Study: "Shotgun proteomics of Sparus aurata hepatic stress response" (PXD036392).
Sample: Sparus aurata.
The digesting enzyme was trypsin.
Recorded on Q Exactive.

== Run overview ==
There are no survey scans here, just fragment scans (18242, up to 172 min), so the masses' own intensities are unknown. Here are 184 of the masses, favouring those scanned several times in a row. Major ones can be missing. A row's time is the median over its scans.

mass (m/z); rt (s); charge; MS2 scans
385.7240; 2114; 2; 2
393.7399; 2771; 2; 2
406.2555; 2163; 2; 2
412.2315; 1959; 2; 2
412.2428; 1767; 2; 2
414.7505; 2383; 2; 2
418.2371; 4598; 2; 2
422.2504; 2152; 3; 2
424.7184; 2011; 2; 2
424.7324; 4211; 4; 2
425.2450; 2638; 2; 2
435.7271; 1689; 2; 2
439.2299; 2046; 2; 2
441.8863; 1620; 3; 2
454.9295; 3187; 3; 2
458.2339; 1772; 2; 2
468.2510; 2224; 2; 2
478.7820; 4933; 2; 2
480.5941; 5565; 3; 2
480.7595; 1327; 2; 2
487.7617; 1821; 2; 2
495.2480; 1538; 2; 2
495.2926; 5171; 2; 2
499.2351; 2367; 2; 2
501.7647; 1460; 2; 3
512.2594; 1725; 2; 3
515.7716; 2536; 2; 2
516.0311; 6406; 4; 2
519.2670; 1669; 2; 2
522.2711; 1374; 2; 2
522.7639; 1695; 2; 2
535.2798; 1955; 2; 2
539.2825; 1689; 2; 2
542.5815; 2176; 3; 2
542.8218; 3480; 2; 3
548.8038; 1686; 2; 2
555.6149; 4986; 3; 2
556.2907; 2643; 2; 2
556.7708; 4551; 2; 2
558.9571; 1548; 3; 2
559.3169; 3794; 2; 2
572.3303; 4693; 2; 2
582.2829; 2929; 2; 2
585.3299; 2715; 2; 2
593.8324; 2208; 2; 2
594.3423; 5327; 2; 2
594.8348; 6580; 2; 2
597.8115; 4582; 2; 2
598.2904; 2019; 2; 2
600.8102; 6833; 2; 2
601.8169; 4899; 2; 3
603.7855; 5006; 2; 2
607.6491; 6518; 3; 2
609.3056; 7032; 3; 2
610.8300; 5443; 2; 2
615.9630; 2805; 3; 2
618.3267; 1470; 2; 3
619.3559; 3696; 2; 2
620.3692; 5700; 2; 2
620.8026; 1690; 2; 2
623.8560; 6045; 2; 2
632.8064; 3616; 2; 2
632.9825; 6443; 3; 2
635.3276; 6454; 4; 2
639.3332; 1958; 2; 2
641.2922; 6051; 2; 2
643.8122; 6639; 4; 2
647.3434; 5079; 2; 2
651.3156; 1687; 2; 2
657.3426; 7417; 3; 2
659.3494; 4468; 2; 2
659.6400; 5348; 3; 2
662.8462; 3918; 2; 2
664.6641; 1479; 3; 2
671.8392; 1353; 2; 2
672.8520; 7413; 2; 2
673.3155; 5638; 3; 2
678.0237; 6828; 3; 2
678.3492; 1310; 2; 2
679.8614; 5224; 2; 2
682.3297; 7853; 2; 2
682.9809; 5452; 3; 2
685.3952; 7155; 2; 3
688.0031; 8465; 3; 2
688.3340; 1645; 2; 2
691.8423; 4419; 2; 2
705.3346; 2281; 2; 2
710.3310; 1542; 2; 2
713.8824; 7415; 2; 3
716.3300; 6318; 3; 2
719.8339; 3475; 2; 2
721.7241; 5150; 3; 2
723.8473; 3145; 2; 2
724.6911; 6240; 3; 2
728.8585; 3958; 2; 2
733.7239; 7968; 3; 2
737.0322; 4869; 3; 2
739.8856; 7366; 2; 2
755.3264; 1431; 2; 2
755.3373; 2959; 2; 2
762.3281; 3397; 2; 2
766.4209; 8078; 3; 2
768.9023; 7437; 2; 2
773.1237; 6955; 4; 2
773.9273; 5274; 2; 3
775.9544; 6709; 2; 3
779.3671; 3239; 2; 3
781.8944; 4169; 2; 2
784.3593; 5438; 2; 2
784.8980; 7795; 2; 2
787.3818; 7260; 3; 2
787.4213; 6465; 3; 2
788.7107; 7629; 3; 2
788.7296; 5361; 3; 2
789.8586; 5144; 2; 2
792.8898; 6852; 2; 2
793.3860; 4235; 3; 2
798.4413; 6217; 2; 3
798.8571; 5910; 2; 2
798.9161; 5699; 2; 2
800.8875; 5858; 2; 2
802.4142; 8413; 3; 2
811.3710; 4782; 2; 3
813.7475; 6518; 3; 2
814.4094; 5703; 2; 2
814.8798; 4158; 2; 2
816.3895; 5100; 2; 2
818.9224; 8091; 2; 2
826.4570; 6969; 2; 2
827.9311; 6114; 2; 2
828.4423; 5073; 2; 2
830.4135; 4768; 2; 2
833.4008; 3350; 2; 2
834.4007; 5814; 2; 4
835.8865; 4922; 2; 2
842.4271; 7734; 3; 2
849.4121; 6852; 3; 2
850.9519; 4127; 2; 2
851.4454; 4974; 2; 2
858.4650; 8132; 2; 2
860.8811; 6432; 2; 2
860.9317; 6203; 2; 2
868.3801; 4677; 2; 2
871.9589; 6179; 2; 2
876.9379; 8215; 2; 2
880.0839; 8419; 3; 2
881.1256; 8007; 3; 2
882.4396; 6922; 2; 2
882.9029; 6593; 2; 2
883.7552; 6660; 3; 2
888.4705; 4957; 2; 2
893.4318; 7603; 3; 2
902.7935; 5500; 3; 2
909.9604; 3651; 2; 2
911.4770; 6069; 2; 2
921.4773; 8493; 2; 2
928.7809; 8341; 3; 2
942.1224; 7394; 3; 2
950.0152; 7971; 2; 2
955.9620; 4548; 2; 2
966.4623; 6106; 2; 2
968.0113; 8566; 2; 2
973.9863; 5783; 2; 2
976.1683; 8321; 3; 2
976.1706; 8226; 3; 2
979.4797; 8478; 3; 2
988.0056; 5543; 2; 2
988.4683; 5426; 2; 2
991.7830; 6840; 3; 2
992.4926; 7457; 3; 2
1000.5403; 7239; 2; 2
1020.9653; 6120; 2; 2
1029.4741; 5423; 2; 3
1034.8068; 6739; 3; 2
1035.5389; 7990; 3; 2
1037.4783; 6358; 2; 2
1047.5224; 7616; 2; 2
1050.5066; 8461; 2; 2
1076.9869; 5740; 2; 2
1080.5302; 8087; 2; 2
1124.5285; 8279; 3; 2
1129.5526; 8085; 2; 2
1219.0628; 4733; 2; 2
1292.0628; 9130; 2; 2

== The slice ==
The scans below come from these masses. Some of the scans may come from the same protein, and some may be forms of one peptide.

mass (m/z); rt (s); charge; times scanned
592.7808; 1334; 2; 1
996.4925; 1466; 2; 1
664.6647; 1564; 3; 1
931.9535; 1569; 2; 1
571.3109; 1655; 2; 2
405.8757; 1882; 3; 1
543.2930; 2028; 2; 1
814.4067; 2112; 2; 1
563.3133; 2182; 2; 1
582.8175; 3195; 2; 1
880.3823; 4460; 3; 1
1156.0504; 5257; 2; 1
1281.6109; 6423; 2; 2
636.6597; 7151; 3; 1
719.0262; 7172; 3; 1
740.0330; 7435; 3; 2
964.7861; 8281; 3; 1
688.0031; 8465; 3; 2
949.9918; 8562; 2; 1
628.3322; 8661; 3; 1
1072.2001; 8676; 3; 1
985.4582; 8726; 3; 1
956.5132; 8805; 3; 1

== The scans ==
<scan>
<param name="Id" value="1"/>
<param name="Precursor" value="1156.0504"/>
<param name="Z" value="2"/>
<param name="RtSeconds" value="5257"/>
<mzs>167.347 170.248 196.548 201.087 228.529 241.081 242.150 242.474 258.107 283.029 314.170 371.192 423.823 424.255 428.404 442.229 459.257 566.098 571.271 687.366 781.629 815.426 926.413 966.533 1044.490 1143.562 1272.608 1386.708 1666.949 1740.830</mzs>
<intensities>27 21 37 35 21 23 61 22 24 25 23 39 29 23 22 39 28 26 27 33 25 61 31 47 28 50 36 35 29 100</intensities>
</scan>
Fragment ions: 459.26 is y4 | 687.37 is y6 | 815.43 is y8 | 1044.49 is y10 | 1143.56 is y11 | 1272.61 is y12 | 1740.83 is y16 | 201.09 is b2 | 314.17 is b3 | 442.23 is b4 | 571.27 is b5 | 926.41 is b8 | 242.15 is int. IQ | 258.11 is int. QE | 371.19 is int. EIQ
Top candidate: AEIQEPEELEVNDGALDTNPK
Probability correct: 99%
Not ruled out: none found

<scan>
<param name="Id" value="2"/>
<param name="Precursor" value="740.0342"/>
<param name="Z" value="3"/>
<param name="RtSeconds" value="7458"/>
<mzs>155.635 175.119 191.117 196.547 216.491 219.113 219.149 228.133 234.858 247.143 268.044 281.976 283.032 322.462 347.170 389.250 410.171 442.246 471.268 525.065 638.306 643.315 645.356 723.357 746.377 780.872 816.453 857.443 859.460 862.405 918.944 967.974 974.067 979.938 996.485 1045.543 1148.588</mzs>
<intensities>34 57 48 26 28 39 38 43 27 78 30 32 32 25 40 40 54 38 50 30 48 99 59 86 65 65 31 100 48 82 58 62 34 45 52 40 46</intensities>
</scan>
Fragment ions: 175.12 is y1 | 645.36 is y4 | 638.31 is y10^2+ | 723.36 is y12^2+ | 780.87 is y13^2+ | 862.41 is y14^2+ | 918.94 is y15^2+ | 228.13 is b2
Top candidate: LNGPLYDAVSIAEDDQWRR
Probability correct: 90%
Not ruled out: none found

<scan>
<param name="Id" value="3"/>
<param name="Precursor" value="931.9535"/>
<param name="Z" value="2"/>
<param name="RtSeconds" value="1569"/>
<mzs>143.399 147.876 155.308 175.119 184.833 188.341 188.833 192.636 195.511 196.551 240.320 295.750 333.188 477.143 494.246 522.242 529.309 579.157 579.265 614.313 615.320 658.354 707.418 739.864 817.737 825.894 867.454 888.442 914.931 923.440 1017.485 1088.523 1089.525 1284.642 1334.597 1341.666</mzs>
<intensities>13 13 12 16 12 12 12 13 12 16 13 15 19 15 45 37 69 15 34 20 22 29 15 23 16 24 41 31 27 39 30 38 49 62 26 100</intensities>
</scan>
Fragment ions: 175.12 is y1 | 333.19 is y3 | 529.31 is y5 | 658.35 is y6 | 888.44 is y8 | 1017.49 is y9 | 1088.52 is y10 | 1284.64 is y12 | 1341.67 is y13 | 739.86 is y14^2+ | 522.24 is b5 | 579.27 is b6 | 1334.60 is b13 | 494.25 is a5 | 923.44 is p-NH3^2+ | 1089.53 is y10 iso1
Top candidate: VNGNHGPVAETEEPVTGR
Probability correct: 99%
Not ruled out: none found

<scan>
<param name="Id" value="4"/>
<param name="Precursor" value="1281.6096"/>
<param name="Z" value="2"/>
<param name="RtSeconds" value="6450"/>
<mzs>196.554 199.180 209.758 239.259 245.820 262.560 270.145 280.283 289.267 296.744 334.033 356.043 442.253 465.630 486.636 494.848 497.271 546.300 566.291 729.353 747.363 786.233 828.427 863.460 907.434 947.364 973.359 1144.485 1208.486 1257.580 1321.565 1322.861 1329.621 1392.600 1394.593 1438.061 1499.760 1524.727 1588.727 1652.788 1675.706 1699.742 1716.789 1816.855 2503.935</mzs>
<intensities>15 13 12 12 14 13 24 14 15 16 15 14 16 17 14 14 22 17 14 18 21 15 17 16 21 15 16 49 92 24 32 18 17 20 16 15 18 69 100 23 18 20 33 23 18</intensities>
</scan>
Fragment ions: -
Top candidate: unknown

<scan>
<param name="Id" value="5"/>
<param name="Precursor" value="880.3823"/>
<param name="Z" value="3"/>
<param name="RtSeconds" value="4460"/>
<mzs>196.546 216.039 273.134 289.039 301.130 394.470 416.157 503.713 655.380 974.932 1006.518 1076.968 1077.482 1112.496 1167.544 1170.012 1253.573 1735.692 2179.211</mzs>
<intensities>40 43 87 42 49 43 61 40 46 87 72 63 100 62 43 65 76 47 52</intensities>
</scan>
Fragment ions: 974.93 is y18^2+ | 1076.97 is y20^2+ | 1112.50 is y21^2+ | 1170.01 is y22^2+ | 301.13 is b2 | 416.16 is b3 | 273.13 is a2
Top candidate: NWDAGFGEPGASNNPC(+57.02)SETYRGPR
Probability correct: 60%
Not ruled out: other (confidence 40%)

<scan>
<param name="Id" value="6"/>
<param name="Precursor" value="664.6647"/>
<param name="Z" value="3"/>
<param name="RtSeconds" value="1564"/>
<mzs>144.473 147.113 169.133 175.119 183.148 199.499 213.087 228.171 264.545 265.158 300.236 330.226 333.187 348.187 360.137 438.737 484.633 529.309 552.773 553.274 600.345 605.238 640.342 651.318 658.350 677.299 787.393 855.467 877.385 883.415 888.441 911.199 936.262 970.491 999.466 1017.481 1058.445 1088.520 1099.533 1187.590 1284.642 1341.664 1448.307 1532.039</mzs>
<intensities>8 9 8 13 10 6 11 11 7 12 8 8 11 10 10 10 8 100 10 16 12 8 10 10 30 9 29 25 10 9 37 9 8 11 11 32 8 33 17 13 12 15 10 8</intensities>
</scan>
Relative to scan 3, the neutral mass is about 129.08 Da heavier. The peaks in common include scan 3's y3, y5, y6, y8, y9, y10, y12 and y13. Moved by the same mass: scan 3's b5 to 651.32 (b6 here).
Fragment ions: 175.12 is y1 | 333.19 is y3 | 529.31 is y5 | 265.16 is y5^2+ | 658.35 is y6 | 787.39 is y7 | 888.44 is y8 | 1017.48 is y9 | 1088.52 is y10 | 1187.59 is y11 | 1284.64 is y12 | 1341.66 is y13 | 228.17 is b2 | 651.32 is b6 | 552.77 is b11^2+ | 640.34 is y6-H2O | 999.47 is y9-H2O | 360.14 is int. ETE
Top candidate: KVN(+0.98)GNHGPVAETEEPVTGR
Probability correct: 75%
Not ruled out: KVNGN(+0.98)HGPVAETEEPVTGR (confidence 15%)

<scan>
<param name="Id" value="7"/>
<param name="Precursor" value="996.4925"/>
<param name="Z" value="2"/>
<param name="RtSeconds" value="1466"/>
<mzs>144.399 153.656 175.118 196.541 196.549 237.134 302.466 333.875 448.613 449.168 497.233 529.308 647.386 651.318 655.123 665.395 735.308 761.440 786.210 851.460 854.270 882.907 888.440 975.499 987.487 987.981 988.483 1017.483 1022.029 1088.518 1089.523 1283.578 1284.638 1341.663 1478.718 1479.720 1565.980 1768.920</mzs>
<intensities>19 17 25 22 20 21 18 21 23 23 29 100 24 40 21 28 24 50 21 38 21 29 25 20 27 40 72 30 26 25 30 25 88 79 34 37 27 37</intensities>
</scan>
Relative to scan 3, the neutral mass is about 129.08 Da heavier. Shared peaks include that scan's y1, y5, y8, y9, y10, y12 and y13. Shifted by that mass: that scan's b5 to 651.32 (b6 here).
Fragment ions: 175.12 is y1 | 529.31 is y5 | 888.44 is y8 | 1017.48 is y9 | 1088.52 is y10 | 1284.64 is y12 | 1341.66 is y13 | 1478.72 is y14 | 882.91 is y17^2+ | 651.32 is b6 | 975.50 is b10 | 497.23 is b5-NH3 | 987.49 is p-H2O^2+ | 987.98 is p-NH3^2+ | 988.48 is p-NH3^2+ iso1 | 1089.52 is y10 iso1 | 1479.72 is y14 iso1
Top candidate: KVN(+0.98)GNHGPVAETEEPVTGR
Probability correct: 85%
Not ruled out: KVNGN(+0.98)HGPVAETEEPVTGR (confidence 10%)

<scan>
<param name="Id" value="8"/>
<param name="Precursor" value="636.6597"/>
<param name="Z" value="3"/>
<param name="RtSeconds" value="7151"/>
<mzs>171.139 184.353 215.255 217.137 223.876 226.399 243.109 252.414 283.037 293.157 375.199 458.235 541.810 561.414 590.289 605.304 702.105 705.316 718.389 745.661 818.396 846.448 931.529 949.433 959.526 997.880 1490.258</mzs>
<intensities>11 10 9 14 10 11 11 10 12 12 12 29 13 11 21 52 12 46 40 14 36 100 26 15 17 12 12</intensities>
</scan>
Fragment ions: 375.20 is y3 | 590.29 is y5 | 705.32 is y6 | 818.40 is y7 | 949.43 is y8 | 458.24 is b4 | 605.30 is b5 | 718.39 is b6 | 846.45 is b7 | 959.53 is b8 | 931.53 is a8 | 243.11 is int. QN
Top candidate: SRVDFLQLMIDSQNNK
Probability correct: 99%
Not ruled out: none found

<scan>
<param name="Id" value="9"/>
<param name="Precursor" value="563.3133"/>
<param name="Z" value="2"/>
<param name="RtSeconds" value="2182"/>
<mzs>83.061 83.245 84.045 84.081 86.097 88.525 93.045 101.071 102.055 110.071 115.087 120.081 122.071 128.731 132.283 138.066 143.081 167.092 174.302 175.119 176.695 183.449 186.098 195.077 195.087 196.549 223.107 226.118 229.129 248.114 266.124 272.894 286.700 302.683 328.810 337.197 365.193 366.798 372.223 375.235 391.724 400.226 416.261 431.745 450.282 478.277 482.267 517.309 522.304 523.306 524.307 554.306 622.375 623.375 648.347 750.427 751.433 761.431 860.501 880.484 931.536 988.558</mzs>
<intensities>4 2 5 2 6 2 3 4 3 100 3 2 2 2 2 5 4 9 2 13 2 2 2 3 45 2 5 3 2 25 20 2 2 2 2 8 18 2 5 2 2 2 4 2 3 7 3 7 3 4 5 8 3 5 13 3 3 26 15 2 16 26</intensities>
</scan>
Fragment ions: 175.12 is y1 | 416.26 is y4 | 517.31 is y5 | 648.35 is y6 | 761.43 is y7 | 860.50 is y8 | 931.54 is y9 | 988.56 is y10 | 195.09 is b2 | 266.12 is b3 | 365.19 is b4 | 478.28 is b5 | 229.13 is y2-NH3 | 248.11 is b3-H2O | 167.09 is a2 | 337.20 is a4 | 450.28 is a5 | 554.31 is p-H2O^2+ | 86.10 is Imm-L/I | 110.07 is Imm-H
Top candidate: HGAVIMTGIAR
Probability correct: 99%
Not ruled out: none found

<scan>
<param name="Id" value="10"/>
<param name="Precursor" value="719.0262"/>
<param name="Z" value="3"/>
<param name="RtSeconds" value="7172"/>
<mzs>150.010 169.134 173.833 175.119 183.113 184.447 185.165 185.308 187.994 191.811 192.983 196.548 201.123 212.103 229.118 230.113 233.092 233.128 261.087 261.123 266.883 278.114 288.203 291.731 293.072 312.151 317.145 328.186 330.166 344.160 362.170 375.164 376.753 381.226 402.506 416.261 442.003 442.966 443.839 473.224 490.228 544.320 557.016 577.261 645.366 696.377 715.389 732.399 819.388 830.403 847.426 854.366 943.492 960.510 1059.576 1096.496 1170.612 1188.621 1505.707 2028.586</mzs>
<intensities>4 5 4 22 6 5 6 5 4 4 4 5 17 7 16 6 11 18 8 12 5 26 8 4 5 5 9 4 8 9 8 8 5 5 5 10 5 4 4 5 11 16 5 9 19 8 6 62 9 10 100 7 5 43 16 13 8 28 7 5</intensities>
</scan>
Fragment ions: 175.12 is y1 | 288.20 is y2 | 416.26 is y3 | 544.32 is y4 | 645.37 is y5 | 732.40 is y6 | 847.43 is y7 | 960.51 is y8 | 1059.58 is y9 | 1188.62 is y10 | 278.11 is b2 | 375.16 is b3 | 854.37 is b7 | 1096.50 is b9 | 830.40 is y7-NH3 | 943.49 is y8-NH3 | 1170.61 is y10-H2O | 261.09 is b2-NH3 | 183.11 is int. SI-H2O | 201.12 is int. SI | 212.10 is int. NP | 229.12 is int. EV | 230.11 is int. TQ | 233.13 is int. PY-CO | 261.12 is int. PY | 317.15 is int. TQS | 328.19 is int. VLD | 330.17 is int. SIE | 344.16 is int. PYT-H2O | 362.17 is int. PYT | 490.23 is int. PYTQ | 577.26 is int. PYTQS
Top candidate: YNPYTQSIEVLDSTQQLR
Probability correct: 99%
Not ruled out: none found

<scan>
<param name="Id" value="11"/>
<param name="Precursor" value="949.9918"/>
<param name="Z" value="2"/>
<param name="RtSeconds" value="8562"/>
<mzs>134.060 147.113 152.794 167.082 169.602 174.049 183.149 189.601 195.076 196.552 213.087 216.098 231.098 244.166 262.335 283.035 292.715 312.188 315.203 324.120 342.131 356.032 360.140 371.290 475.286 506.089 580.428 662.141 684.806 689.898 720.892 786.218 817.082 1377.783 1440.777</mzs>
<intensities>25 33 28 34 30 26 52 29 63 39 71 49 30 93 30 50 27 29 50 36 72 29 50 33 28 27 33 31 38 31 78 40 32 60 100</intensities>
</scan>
Fragment ions: 147.11 is y1 | 244.17 is y2 | 315.20 is y3 | 1440.78 is y13 | 720.89 is y13^2+ | 231.10 is b2 | 360.14 is b3 | 213.09 is b2-H2O | 342.13 is b3-H2O
Top candidate: ETEVPLEM(+15.99)DIQGLLAPK
Probability correct: 90%
Not ruled out: none found

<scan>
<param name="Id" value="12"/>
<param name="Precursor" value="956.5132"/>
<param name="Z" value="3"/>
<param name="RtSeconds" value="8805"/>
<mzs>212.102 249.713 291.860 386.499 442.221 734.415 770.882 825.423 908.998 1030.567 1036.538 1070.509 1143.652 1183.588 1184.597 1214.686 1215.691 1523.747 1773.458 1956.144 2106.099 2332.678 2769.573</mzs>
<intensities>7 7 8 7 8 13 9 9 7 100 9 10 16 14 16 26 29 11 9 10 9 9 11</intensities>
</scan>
Fragment ions: 734.42 is y6 | 1030.57 is y9 | 1143.65 is y10 | 1214.69 is y11 | 212.10 is b3 | 825.42 is b10 | 1070.51 is b13 | 1183.59 is b14 | 1184.60 is b14 iso1 | 1215.69 is y11 iso1
Top candidate: GPGFGVGGPVGGMLAGQTIALPAQGLIEFR
Probability correct: 90%
Not ruled out: none found

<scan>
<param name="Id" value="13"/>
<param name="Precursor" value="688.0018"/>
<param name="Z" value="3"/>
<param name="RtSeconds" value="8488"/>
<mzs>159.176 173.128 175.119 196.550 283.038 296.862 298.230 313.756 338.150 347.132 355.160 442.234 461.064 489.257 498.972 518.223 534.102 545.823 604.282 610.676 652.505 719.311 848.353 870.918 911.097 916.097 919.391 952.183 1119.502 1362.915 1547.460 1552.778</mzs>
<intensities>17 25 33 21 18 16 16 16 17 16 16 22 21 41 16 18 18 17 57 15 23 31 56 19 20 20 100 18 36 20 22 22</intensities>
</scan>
Fragment ions: 175.12 is y1 | 489.26 is y3 | 604.28 is y4 | 719.31 is y5 | 848.35 is y6 | 919.39 is y7 | 1119.50 is y9
Top candidate: LNGPLYDAVSIAEDDQWR
Probability correct: 90%
Not ruled out: none found

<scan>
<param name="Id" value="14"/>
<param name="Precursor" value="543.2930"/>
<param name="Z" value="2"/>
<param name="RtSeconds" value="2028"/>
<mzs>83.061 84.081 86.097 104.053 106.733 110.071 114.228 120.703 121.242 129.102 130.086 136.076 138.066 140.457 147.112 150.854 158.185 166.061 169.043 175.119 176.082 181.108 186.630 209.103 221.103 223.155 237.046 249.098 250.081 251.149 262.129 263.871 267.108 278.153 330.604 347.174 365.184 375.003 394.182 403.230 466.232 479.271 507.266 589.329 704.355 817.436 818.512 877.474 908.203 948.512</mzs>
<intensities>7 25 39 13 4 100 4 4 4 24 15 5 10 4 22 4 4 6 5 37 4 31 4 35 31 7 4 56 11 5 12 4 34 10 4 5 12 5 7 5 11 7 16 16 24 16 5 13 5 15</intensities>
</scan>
Fragment ions: 147.11 is y1 | 278.15 is y2 | 365.18 is y3 | 466.23 is y4 | 877.47 is y8 | 948.51 is y9 | 209.10 is b2 | 394.18 is b4 | 507.27 is b5 | 129.10 is y1-H2O | 130.09 is y1-NH3 | 347.17 is y3-H2O | 262.13 is b3-H2O | 181.11 is a2 | 479.27 is a5 | 84.08 is Imm-K-NH3 | 86.10 is Imm-L/I | 104.05 is Imm-M | 110.07 is Imm-H
Top candidate: HAANLLTSMK
Probability correct: 99%
Not ruled out: none found
Likely co-fragmented peptide: EHIDSVLDR (2+), giving 175.12 is y1 | 267.11 is b2 | 403.23 is y3 | 589.33 is y5 | 704.36 is y6 | 817.44 is y7

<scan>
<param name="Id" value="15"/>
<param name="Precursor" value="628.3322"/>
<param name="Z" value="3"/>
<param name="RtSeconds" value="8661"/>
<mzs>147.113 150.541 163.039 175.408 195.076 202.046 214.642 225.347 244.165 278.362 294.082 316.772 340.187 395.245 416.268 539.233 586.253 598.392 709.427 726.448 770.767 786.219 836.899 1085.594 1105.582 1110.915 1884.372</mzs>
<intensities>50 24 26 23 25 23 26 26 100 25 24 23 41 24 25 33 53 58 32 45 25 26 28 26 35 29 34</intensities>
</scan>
Fragment ions: 147.11 is y1 | 244.17 is y2 | 598.39 is y6 | 726.45 is y7 | 1085.59 is y10 | 709.43 is y7-NH3 | 340.19 is int. PLE | 586.25 is int. PLEMD
Top candidate: ETEVPLEMDIQGLLAPK
Probability correct: 90%
Not ruled out: none found

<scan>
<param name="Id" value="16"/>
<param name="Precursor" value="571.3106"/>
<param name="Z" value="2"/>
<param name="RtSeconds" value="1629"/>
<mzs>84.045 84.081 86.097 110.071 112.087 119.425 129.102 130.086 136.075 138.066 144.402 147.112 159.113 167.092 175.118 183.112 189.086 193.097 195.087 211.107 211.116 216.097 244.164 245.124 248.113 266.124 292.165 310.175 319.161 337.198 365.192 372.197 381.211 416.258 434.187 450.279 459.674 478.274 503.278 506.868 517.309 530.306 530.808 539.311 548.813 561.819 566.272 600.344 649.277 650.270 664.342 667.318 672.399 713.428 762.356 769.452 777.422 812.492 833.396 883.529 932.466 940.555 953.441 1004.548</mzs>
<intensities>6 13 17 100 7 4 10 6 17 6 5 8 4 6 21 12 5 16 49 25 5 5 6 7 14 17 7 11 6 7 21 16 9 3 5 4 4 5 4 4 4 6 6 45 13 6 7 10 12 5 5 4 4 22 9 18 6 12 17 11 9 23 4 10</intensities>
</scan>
Compared with scan 9, this peptide measures about 15.99 Da heavier. Shared peaks include scan 9's b2, b3, b4, b5, y1, y4 and y5. Moved by the same mass: that scan's y6 to 664.34, y7 to 777.42, y10 to 1004.55.
Fragment ions: 175.12 is y1 | 416.26 is y4 | 517.31 is y5 | 664.34 is y6 | 777.42 is y7 | 1004.55 is y10 | 195.09 is b2 | 266.12 is b3 | 365.19 is b4 | 478.27 is b5 | 600.34 is y6-CH4SO | 713.43 is y7-CH4SO | 812.49 is y8-CH4SO | 883.53 is y9-CH4SO | 940.56 is y10-CH4SO | 248.11 is b3-H2O | 167.09 is a2 | 337.20 is a4 | 450.28 is a5 | 539.31 is p-CH4SO^2+ | 86.10 is Imm-L/I | 110.07 is Imm-H | 112.09 is Imm-R-NH3
Top candidate: HGAVIM(+15.99)TGIAR
Probability correct: 99%
Not ruled out: none found

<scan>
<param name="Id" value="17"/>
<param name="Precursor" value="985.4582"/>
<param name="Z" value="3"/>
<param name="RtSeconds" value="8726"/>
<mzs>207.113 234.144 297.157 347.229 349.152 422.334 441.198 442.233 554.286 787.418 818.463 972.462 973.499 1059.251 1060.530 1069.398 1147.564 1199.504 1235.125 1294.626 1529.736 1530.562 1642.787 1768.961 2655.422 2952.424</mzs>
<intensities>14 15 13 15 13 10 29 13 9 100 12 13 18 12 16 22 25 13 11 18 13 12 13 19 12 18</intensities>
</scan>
Fragment ions: 234.14 is y2 | 347.23 is y3 | 787.42 is y7 | 973.50 is y8 | 1060.53 is y9 | 1147.56 is y10 | 1294.63 is y11 | 1642.79 is y14 | 1199.50 is b12 | 1069.40 is b11-NH3 | 349.15 is int. NSF | 441.20 is int. PVED | 554.29 is int. PVEDI
Top candidate: QHGSFDGGDQGLLNSFFSSWPVEDISK
Probability correct: 90%
Not ruled out: none found

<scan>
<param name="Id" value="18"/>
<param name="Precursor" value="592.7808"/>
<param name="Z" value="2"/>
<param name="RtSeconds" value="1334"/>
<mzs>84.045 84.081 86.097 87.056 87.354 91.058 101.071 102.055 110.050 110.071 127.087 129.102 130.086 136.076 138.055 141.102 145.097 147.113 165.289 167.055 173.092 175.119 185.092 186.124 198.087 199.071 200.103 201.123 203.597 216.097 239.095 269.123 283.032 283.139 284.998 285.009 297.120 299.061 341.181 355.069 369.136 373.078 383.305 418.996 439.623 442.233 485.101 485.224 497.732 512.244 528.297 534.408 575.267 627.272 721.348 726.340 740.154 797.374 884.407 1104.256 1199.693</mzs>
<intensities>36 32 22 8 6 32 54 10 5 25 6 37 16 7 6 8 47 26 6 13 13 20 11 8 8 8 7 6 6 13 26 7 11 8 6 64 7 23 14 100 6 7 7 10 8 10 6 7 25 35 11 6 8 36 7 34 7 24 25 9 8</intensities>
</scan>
Fragment ions: 175.12 is y1 | 512.24 is y4 | 627.27 is y5 | 726.34 is y6 | 797.37 is y7 | 884.41 is y8 | 173.09 is b2 | 497.73 is y9-H2O^2+ | 283.14 is b3-H2O | 145.10 is a2 | 84.05 is Imm-Q-NH3 | 101.07 is Imm-Q | 136.08 is Imm-Y
Top candidate: TAQSAVDSSYR
Probability correct: 99%
Not ruled out: none found

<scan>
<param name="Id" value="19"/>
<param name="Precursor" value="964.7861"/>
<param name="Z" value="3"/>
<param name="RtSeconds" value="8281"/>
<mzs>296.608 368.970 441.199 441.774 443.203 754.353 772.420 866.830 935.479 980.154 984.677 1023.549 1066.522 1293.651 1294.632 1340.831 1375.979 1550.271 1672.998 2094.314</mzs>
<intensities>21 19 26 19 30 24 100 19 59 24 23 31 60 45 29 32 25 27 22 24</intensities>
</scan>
Fragment ions: 772.42 is y7 | 935.48 is y8 | 1066.52 is y9 | 1293.65 is y12 | 443.20 is b3 | 754.35 is b6 | 441.20 is int. PDVE
Top candidate: QWQPDVEWTEQTAGAVMYPTALNEK
Probability correct: 90%
Not ruled out: none found

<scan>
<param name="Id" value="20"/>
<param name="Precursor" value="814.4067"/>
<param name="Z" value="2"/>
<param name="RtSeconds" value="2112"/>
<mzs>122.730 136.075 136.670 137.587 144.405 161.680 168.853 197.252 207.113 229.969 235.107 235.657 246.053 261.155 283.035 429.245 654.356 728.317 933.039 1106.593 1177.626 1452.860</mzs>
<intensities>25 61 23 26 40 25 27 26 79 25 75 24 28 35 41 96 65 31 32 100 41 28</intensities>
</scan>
Fragment ions: 261.16 is y2 | 429.25 is y4 | 654.36 is y7 | 1106.59 is y11 | 1177.63 is y12 | 235.11 is b2 | 207.11 is a2 | 136.08 is Imm-Y
Top candidate: YAESAPLNQGPAPANK
Probability correct: 90%
Not ruled out: none found

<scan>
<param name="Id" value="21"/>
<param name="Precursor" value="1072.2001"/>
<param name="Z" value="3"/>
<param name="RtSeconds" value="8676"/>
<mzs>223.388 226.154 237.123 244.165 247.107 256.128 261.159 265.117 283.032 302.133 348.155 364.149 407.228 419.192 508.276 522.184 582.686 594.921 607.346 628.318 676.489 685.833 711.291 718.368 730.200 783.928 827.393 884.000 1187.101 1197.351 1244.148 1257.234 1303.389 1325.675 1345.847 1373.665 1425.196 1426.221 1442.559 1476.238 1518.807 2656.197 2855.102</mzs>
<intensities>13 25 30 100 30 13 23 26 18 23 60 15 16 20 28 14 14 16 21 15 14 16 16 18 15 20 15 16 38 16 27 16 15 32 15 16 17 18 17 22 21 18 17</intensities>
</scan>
Fragment ions: 244.17 is y2 | 407.23 is y3 | 508.28 is y4 | 607.35 is y5 | 783.93 is y13^2+ | 1187.10 is y20^2+ | 265.12 is b2 | 226.15 is y2-H2O | 247.11 is b2-H2O | 348.16 is b3-H2O | 419.19 is b4-H2O | 711.29 is b6-H2O | 237.12 is a2 | 261.16 is int. IF | 302.13 is int. TAE | 364.15 is int. AEY
Top candidate: YTTAEYIDSLQSFEIRDSDIFLVTYPK
Probability correct: 90%
Not ruled out: none found

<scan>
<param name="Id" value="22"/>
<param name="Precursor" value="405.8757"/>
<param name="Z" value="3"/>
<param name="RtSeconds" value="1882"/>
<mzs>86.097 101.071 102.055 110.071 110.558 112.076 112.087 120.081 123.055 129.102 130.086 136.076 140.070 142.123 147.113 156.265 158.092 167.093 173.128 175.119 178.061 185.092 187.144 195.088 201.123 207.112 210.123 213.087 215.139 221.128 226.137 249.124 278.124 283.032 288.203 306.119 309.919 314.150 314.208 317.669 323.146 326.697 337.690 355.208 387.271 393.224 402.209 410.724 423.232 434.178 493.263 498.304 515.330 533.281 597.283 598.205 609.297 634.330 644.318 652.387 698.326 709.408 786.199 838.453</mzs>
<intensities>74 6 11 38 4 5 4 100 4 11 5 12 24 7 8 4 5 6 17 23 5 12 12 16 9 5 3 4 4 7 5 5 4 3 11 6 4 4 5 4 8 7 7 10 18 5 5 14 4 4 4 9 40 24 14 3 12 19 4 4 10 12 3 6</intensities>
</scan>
Fragment ions: 175.12 is y1 | 288.20 is y2 | 387.27 is y3 | 515.33 is y4 | 652.39 is y5 | 326.70 is y5^2+ | 709.41 is y6 | 355.21 is y6^2+ | 838.45 is y7 | 493.26 is y8^2+ | 158.09 is y1-NH3 | 498.30 is y4-NH3 | 410.72 is y7-H2O^2+ | 213.09 is b2-H2O | 102.06 is a1 | 167.09 is int. GH-CO | 195.09 is int. GH | 221.13 is int. TF-CO | 249.12 is int. TF | 323.15 is int. GHQ | 86.10 is Imm-L/I | 101.07 is Imm-Q | 110.07 is Imm-H | 112.09 is Imm-R-NH3 | 120.08 is Imm-F
Top candidate: ETFEGHQVLR
Probability correct: 99%
Not ruled out: none found

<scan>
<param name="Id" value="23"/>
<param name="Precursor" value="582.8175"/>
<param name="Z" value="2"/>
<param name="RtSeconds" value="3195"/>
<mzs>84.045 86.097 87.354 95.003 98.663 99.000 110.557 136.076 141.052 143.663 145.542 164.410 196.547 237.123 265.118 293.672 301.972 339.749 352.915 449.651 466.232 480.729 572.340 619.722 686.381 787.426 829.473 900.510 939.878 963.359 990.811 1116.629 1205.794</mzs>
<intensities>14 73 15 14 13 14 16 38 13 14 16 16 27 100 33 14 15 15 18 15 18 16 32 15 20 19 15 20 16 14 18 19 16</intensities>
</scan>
Fragment ions: 572.34 is y6 | 686.38 is y7 | 787.43 is y8 | 900.51 is y9 | 265.12 is b2 | 237.12 is a2 | 86.10 is Imm-L/I | 136.08 is Imm-Y
Top candidate: TYITNPASGLK
Probability correct: 90%
Not ruled out: none found

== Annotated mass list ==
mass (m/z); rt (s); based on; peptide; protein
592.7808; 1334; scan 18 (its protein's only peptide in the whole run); TAQSAVDSSYR; SNAP29 (rests on one peptide)
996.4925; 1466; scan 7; KVN(+0.98)GNHGPVAETEEPVTGR (site uncertain); PAH
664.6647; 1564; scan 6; KVN(+0.98)GNHGPVAETEEPVTGR (uncertain); PAH
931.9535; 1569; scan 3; VNGNHGPVAETEEPVTGR; PAH
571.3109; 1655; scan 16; HGAVIM(+15.99)TGIAR; Alpha-1 globin (Q19LH3)
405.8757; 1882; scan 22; ETFEGHQVLR; a variant or close relative of CPA1
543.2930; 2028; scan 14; HAANLLTSMK; Cytochrome P450 3A (A0A671TVE8)
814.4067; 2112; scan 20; YAESAPLNQGPAPANK; a variant or close relative of CTNND1
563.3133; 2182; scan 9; HGAVIMTGIAR; Alpha-1 globin (Q19LH3)
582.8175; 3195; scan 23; TYITNPASGLK; Hephaestin (A0A671YT73)
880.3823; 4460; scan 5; NWDAGFGEPGASNNPC(+57.02)SETYRGPR (uncertain); CPA1, if the peptide is right
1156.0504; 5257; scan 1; AEIQEPEELEVNDGALDTNPK; gyg2
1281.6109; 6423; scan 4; unlabelled; -
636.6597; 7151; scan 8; SRVDFLQLMIDSQNNK; Cytochrome P450 3A (A0A671TVE8)
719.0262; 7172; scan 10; YNPYTQSIEVLDSTQQLR; PAH
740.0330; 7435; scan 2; LNGPLYDAVSIAEDDQWRR; Cytochrome P450 3A (A0A671TVE8)
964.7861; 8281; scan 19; QWQPDVEWTEQTAGAVMYPTALNEK; NDUFS2
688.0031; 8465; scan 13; LNGPLYDAVSIAEDDQWR; Cytochrome P450 3A (A0A671TVE8)
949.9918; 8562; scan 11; ETEVPLEM(+15.99)DIQGLLAPK; a variant or close relative of Cytochrome P450 3A (A0A671TVE8)
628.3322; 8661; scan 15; ETEVPLEMDIQGLLAPK; a variant or close relative of Cytochrome P450 3A (A0A671TVE8)
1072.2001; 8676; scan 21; YTTAEYIDSLQSFEIRDSDIFLVTYPK; a variant or close relative of Sulfotransferase (A0A671Z0J8)
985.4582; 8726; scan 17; QHGSFDGGDQGLLNSFFSSWPVEDISK; gyg2
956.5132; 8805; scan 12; GPGFGVGGPVGGMLAGQTIALPAQGLIEFR; PURB

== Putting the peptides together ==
- Scans 1 and 17: 2 peptides of glycogenin glucosyltransferase (gyg2, A0A671YCY6). These scans cover residues 156-182 and 322-342 of its 382 residues.
- Scans 2, 8, 11, 13, 14 and 15: 5 peptides of Cytochrome P450 3A (LOC115579252, A0A671TVE8) or of its close relatives.
- Scans 3, 6, 7 and 10: 3 peptides of Phenylalanine-4-hydroxylase (PAH, A0A671WT04). These scans cover residues 7-25 and 423-440 of its 467 residues.